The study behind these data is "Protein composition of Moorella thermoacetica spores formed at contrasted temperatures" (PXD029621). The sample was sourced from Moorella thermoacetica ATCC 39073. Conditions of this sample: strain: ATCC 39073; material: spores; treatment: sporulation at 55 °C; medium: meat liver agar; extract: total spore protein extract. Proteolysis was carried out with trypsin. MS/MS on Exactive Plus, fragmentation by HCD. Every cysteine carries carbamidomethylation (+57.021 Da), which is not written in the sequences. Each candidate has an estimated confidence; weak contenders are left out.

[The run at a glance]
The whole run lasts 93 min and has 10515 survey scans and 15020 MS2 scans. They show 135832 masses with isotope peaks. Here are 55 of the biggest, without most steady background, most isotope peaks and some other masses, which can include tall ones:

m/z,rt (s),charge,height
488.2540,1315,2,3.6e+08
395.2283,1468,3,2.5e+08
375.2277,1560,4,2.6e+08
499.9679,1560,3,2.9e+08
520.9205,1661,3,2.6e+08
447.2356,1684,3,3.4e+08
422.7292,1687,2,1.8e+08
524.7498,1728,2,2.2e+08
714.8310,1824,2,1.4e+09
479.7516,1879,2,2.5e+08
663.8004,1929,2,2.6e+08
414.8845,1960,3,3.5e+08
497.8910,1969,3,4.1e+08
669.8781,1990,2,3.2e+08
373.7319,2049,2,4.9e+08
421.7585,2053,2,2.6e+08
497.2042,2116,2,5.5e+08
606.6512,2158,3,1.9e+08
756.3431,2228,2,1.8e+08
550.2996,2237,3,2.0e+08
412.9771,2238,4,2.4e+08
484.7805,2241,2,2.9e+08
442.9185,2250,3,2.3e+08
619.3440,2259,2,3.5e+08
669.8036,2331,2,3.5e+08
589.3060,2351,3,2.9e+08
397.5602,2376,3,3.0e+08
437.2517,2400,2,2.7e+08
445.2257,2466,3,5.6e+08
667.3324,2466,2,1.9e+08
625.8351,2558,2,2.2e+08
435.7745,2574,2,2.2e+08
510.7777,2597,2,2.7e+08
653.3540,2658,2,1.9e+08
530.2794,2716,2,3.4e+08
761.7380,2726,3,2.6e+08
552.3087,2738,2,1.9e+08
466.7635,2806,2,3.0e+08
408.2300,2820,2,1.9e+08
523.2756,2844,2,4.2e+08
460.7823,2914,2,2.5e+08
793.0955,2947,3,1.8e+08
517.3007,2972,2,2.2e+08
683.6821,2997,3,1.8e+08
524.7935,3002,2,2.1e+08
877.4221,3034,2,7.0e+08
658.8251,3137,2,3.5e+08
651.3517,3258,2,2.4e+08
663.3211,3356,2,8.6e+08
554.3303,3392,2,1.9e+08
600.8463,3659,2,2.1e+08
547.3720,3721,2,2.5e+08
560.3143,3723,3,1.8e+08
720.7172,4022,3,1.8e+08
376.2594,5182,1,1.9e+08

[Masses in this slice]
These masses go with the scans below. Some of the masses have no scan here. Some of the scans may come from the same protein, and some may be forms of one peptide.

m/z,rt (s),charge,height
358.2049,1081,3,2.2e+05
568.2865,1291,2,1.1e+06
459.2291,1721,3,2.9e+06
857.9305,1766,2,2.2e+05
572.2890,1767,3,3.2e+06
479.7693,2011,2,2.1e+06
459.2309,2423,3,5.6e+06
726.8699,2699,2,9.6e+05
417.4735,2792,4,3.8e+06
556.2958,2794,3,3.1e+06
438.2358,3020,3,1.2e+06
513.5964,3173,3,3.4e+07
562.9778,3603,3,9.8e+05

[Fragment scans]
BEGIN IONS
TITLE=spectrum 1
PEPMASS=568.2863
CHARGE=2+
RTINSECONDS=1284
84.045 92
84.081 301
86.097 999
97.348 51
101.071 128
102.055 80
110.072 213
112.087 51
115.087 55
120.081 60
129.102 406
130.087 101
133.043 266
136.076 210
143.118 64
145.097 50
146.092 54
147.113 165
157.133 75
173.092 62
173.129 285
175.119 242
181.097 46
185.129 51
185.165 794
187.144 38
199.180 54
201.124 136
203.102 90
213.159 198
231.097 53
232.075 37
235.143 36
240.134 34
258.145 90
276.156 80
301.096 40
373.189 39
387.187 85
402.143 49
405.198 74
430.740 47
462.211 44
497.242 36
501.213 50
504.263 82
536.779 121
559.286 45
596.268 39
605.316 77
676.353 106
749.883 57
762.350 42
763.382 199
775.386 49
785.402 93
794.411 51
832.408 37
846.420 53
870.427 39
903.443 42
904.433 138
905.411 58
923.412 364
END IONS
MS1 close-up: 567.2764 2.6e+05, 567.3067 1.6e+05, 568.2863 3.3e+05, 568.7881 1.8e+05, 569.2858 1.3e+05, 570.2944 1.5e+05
Annotation: 84.045 imm E-H2O | 84.081 imm K-NH3 | 86.097 imm L/I | 102.055 imm E | 129.102 y(1)-H2O | 130.087 y(1)-NH3 | 133.043 imm C(cam) | 145.097 internal AT-CO | 147.113 y(1) | 173.092 internal AT | 173.129 internal TV-CO | 185.165 a(2) | 201.124 internal TV | 213.159 b(2) | 258.145 y(2)-H2O | 276.156 y(2) | 373.189 b(3) | 387.187 y(3)-H2O | 405.198 y(3) | 462.211 y(8)++ | 504.263 y(4) | 559.286 precursor-H2O++ | 605.316 y(5) | 676.353 y(6) | 763.382 y(7) | 905.411 y(8)-H2O | 923.412 y(8)
Top hit: VICSATVEEK, probability 0.99

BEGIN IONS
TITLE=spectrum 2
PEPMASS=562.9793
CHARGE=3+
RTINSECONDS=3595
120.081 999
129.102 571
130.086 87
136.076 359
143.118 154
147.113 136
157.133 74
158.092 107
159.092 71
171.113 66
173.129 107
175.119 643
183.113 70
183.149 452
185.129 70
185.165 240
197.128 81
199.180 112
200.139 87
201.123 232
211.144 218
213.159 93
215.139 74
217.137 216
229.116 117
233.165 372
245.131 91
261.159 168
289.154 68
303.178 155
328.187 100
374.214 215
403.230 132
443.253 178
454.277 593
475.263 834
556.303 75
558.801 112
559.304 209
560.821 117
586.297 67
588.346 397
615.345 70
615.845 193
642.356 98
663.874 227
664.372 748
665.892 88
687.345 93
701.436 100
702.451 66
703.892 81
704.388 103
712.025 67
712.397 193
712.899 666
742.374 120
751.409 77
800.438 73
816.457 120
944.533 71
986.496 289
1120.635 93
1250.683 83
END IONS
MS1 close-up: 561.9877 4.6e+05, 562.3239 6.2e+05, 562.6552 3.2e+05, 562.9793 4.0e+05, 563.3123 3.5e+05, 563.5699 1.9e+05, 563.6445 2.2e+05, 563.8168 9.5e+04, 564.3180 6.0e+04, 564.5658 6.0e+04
Annotation: no ion series assigned
Top hit: no peptide assigned

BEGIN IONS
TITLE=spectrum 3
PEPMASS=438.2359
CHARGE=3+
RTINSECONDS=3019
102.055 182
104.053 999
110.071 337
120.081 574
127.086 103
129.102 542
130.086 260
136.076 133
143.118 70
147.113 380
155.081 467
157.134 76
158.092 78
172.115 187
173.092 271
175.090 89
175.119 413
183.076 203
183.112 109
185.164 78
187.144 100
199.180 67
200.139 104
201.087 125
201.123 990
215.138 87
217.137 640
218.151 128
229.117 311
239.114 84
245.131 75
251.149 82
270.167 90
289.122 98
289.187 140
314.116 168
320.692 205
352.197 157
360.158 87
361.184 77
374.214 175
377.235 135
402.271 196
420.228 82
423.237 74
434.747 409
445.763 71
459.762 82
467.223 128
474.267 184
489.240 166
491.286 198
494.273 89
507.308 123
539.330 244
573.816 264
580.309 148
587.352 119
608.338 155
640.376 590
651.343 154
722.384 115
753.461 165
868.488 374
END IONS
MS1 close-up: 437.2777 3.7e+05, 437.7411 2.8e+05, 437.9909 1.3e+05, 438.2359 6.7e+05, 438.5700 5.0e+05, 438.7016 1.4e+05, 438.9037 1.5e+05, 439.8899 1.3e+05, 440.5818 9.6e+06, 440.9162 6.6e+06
Annotation: 102.055 a(1) | 104.053 imm M | 110.071 imm H | 129.102 y(1)-H2O | 130.086 y(1)-NH3 | 147.113 y(1) | 173.092 a(2) | 183.076 b(2)-H2O | 187.144 internal IT-CO | 200.139 y(2)-H2O | 201.087 b(2) | 201.123 y(2)-NH3 | 215.138 internal IT | 217.137 internal MI-CO | 218.151 y(2) | 229.117 internal ID | 239.114 internal TH | 245.131 internal MI | 251.149 internal HL | 270.167 y(5)++ | 289.187 y(3) | 314.116 b(3)-H2O | 320.692 y(6)++ | 352.197 internal ITH | 360.158 internal MID | 377.235 y(7)++ | 402.271 y(4) | 423.237 internal THLA | 434.747 y(8)++ | 467.223 internal DITH | 491.286 y(9)++ | 539.330 y(5) | 640.376 y(6) | 753.461 y(7) | 868.488 y(8)
Top hit: EAMIDITHLAAK, probability 0.99

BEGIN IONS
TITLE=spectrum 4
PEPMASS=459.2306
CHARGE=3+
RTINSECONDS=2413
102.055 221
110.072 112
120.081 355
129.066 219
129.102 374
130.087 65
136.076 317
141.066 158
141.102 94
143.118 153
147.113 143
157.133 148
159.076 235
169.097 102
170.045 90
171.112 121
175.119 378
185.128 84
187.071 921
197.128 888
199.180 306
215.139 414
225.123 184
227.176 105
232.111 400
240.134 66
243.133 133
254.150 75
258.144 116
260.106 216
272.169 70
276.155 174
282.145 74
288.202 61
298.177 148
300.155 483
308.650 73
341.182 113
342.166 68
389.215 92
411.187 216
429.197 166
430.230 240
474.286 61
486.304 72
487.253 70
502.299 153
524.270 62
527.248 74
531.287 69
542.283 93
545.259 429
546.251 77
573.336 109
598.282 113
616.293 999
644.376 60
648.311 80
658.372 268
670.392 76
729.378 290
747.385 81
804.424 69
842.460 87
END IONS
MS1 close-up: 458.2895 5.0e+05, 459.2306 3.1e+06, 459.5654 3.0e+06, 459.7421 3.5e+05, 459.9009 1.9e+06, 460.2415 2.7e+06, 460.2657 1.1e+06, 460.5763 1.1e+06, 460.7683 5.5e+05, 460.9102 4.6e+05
Annotation: 102.055 imm E | 120.081 imm F | 175.119 y(1) | 389.215 b(4) | 502.299 b(5) | 670.392 b(7)
Top hit: FAAVIPACNEAGR, probability 0.55

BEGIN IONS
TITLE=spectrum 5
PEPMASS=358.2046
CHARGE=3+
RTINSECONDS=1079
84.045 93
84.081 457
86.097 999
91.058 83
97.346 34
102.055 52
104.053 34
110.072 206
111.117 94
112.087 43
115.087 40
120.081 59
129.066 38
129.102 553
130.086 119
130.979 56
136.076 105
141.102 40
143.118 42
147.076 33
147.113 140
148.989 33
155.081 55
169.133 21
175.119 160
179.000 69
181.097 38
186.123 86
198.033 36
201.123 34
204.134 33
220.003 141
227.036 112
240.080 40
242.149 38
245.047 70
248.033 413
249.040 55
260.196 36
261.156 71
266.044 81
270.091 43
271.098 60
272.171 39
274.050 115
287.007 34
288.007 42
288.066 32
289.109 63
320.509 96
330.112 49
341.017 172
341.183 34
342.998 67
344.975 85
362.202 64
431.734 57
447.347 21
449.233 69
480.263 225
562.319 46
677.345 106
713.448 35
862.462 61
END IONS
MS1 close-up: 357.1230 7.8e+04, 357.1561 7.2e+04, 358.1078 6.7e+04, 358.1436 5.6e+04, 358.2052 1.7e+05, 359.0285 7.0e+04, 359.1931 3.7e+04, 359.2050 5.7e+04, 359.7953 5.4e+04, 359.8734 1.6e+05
Annotation: 84.081 imm K-NH3 | 86.097 imm L/I | 129.102 y(1)-H2O | 130.086 y(1)-NH3 | 147.113 y(1) | 186.123 y(2)-H2O | 204.134 y(2) | 261.156 y(3) | 320.509 y(10)+++ | 362.202 y(4) | 431.734 y(9)++ | 449.233 y(5) | 480.263 y(10)++ | 562.319 y(6) | 677.345 y(7) | 862.462 y(9)
Top hit: LPGKDLSTGGK, probability 0.99

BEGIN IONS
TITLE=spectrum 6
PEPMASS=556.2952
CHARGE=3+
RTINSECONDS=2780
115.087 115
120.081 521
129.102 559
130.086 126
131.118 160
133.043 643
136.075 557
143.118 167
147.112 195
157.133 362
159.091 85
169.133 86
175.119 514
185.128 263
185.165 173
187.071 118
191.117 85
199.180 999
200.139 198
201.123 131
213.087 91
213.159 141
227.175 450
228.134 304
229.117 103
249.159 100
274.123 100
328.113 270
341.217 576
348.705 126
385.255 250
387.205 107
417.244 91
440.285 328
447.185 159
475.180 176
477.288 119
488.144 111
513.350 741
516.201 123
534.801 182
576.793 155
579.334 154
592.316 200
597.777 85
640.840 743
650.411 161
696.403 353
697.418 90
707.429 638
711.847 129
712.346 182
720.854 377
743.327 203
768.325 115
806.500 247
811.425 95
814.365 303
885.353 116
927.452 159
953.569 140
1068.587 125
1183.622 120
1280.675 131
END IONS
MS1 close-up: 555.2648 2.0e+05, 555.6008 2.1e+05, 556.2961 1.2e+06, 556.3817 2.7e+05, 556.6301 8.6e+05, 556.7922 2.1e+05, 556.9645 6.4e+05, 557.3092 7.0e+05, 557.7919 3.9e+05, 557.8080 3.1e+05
Annotation: 120.081 imm F | 129.102 y(1)-H2O | 130.086 y(1)-NH3 | 133.043 imm C(cam) | 147.112 y(1) | 199.180 a(2) | 200.139 y(3)-NH3++ | 213.087 internal PD | 227.175 b(2) | 274.123 internal LC | 328.113 internal PDD | 387.205 b(3) | 475.180 internal PDDF | 477.288 y(8)++ | 488.144 internal CPDD | 513.350 y(4) | 534.801 y(9)++ | 592.316 y(10)++ | 640.840 y(11)++ | 650.411 y(5) | 707.429 y(6) | 711.847 y(12)-H2O++ | 712.346 y(12)-NH3++ | 720.854 y(12)++ | 806.500 y(7) | 953.569 y(8) | 1068.587 y(9) | 1183.622 y(10) | 1280.675 y(11)
Top hit: ILCPDDFVGHPLRK, probability 0.99

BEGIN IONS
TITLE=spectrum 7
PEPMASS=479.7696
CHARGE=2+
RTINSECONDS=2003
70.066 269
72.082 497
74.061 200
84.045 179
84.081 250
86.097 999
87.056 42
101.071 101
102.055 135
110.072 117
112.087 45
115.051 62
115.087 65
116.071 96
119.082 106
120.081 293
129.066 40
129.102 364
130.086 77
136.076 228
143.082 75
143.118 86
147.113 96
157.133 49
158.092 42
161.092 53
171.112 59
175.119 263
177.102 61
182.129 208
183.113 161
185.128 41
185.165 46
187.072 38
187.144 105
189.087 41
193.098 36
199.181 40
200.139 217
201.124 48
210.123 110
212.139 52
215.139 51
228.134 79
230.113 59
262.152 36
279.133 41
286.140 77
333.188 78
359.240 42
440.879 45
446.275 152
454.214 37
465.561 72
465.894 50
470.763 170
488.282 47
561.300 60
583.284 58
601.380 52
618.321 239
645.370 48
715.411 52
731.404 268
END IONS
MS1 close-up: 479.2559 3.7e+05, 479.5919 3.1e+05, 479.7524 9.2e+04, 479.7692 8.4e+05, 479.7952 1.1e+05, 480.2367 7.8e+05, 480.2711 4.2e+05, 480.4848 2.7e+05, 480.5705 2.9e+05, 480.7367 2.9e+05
Annotation: 72.082 imm V | 84.045 imm Q-NH3 | 86.097 imm L/I | 101.071 a(1) | 112.087 imm R-NH3 | 143.118 internal LG-CO | 157.133 internal IA-CO | 158.092 y(1)-NH3 | 171.112 internal LG | 175.119 y(1) | 185.128 internal IA | 200.139 a(2) | 210.123 b(2)-H2O | 228.134 b(2) | 262.152 y(2) | 286.140 internal LGD | 333.188 y(3) | 446.275 y(4) | 470.763 precursor-H2O++ | 561.300 y(5) | 618.321 y(6) | 731.404 y(7)
Top hit: QVLGDIASR, probability 0.99

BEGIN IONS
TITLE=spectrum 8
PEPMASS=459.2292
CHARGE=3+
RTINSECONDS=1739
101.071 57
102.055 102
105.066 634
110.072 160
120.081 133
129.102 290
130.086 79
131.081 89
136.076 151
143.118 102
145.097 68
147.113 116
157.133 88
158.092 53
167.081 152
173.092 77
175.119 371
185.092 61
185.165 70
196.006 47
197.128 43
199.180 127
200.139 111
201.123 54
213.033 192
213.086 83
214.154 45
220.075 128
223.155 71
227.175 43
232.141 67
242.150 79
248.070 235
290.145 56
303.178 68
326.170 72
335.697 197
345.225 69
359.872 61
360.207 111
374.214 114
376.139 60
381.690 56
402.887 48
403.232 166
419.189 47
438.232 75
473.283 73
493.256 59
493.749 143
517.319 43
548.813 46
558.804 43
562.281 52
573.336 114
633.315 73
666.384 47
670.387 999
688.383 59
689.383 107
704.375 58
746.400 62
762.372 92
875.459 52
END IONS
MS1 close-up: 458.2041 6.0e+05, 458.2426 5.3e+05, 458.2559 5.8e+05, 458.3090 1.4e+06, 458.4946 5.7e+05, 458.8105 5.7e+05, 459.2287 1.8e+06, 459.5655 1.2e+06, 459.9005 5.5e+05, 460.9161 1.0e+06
Annotation: 102.055 imm E | 120.081 imm F | 158.092 y(1)-NH3 | 175.119 y(1) | 232.141 y(2) | 242.150 internal AAV | 303.178 y(3) | 670.387 b(7)
Top hit: FAAVIPACNEAGR, probability 0.85

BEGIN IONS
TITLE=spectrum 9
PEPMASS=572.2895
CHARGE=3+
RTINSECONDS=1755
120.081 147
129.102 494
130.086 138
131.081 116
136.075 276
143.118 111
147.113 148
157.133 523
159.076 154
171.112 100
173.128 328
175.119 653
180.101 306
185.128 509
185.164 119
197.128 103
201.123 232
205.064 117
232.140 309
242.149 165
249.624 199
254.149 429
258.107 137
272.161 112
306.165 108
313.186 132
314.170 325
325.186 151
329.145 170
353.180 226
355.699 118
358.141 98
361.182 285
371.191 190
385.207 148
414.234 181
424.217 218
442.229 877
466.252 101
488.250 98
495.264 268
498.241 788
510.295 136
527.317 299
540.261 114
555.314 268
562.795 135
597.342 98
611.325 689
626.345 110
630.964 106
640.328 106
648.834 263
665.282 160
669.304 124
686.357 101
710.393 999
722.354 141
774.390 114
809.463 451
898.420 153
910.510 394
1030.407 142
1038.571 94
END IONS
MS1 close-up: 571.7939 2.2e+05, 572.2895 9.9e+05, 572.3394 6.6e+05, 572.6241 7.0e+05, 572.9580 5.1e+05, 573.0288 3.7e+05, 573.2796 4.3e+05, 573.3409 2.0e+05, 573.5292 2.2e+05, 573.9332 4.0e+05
Annotation: 131.081 a(2) | 159.076 b(2) | 173.128 internal SL-CO | 175.119 y(1) | 201.123 internal SL | 205.064 internal M(ox)G | 232.140 y(2) | 249.624 y(4)++ | 254.149 b(3)-H2O | 272.161 b(3) | 306.165 y(5)++ | 355.699 y(6)++ | 361.182 y(3) | 498.241 y(4) | 611.325 y(5) | 640.328 y(12)-NH3++ | 648.834 y(12)++ | 710.393 y(6) | 722.354 y(13)++ | 809.463 y(7) | 910.510 y(8) | 1038.571 y(9)
Top hit: ASLM(ox)GSNQTVVIHEGR, probability 0.99

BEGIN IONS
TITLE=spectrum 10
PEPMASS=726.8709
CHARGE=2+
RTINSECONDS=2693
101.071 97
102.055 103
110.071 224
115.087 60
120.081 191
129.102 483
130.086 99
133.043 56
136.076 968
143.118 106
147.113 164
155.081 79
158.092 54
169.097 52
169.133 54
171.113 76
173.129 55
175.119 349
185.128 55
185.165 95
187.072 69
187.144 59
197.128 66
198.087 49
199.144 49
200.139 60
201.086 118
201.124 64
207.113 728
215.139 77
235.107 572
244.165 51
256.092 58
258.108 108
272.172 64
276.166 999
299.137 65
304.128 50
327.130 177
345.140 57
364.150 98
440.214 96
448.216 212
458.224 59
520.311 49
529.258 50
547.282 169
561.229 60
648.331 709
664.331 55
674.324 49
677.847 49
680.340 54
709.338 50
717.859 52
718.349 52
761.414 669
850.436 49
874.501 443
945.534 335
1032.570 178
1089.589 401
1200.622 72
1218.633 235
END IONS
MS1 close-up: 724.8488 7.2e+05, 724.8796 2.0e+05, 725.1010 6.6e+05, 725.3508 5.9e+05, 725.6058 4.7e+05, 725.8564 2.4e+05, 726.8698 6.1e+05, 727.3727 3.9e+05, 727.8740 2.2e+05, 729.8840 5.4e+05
Annotation: 102.055 imm E | 136.076 imm Y | 158.092 y(1)-NH3 | 173.129 internal TV-CO | 175.119 y(1) | 185.128 internal AL | 187.072 internal EG | 187.144 internal IT-CO | 197.128 internal IT-H2O | 201.086 internal AE | 201.124 internal TV | 207.113 a(2) | 215.139 internal IT | 235.107 b(2) | 258.108 internal AEG | 276.166 y(2) | 345.140 internal AEGS | 364.150 b(3) | 448.216 y(4) | 547.282 y(5) | 561.229 b(6)-H2O | 648.331 y(6) | 717.859 precursor-H2O++ | 761.414 y(7) | 874.501 y(8) | 945.534 y(9) | 1032.570 y(10) | 1089.589 y(11) | 1200.622 y(12)-H2O | 1218.633 y(12)
Top hit: YAEGSALITVGDTR, probability 0.99

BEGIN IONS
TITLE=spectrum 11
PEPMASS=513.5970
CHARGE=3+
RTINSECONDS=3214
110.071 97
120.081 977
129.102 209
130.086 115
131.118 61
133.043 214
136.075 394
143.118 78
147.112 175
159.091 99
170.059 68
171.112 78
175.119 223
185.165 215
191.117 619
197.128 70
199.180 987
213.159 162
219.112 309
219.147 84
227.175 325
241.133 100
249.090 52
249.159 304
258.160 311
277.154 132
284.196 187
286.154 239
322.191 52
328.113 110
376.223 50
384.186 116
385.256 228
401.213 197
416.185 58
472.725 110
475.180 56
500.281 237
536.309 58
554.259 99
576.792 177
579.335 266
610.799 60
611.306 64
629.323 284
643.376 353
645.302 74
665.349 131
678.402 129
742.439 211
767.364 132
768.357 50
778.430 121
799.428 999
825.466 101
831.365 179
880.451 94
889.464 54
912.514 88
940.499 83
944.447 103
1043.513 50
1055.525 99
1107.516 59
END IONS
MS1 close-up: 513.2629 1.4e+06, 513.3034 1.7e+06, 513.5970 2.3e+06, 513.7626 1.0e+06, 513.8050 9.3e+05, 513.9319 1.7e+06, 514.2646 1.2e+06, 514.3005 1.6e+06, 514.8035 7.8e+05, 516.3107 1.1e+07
Relative to scan 6, the neutral mass is about 128.09 Da lighter. The peaks in common include that scan's b(2). Moved by the same mass: that scan's y(4) to 385.256 (y(3) here), y(6) to 579.335 (y(5) here), y(7) to 678.402 (y(6) here), y(8) to 825.466 (y(7) here), y(9) to 940.499 (y(8) here).
Annotation: 110.071 imm H | 120.081 imm F | 133.043 imm C(cam) | 175.119 y(1) | 199.180 a(2) | 227.175 b(2) | 328.113 internal PDD | 385.256 y(3) | 475.180 internal PDDF | 576.792 y(10)++ | 579.335 y(5) | 678.402 y(6) | 825.466 y(7) | 940.499 y(8) | 1055.525 y(9)
Top hit: ILCPDDFVGHPLR, probability 0.99

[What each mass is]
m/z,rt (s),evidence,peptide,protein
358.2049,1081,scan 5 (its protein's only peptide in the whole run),LPGKDLSTGGK,SLH domain-containing protein (Q2RGQ8) (rests on one peptide)
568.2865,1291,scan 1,VICSATVEEK,rph
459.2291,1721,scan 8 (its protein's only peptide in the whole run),FAAVIPACNEAGR,"Glycosyl transferase, family 2 (Q2RME5) (rests on one peptide)"
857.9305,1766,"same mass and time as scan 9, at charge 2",ASLM(ox)GSNQTVVIHEGR,Secondary thiamine-phosphate synthase enzyme (Q2RID6)
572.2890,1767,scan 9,ASLM(ox)GSNQTVVIHEGR,Secondary thiamine-phosphate synthase enzyme (Q2RID6)
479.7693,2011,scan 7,QVLGDIASR,rph
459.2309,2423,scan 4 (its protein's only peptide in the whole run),FAAVIPACNEAGR (uncertain),"Glycosyl transferase, family 2 (Q2RME5), if the peptide is right (rests on one peptide)"
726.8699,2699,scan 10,YAEGSALITVGDTR,rph
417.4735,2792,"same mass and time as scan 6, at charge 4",ILCPDDFVGHPLRK,nuoC
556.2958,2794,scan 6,ILCPDDFVGHPLRK,nuoC
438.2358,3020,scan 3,EAMIDITHLAAK,Secondary thiamine-phosphate synthase enzyme (Q2RID6)
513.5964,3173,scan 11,ILCPDDFVGHPLR,nuoC
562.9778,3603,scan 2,no label,-

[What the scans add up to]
- Scans 1, 7 and 10: 3 peptides of Ribonuclease PH (rph, Q2RL40). These scans cover residues 24-47 and 235-243 of its 250 residues.
- Scans 3 and 9: 2 peptides of Secondary thiamine-phosphate synthase enzyme (Moth_1494, Q2RID6). These scans cover residues 13-24 and 87-102 of its 131 residues.
- Scans 6 and 11: 2 peptides of NADH-quinone oxidoreductase subunit C (nuoC, Q2RJU5). These scans cover residues 125-138 of its 148 residues.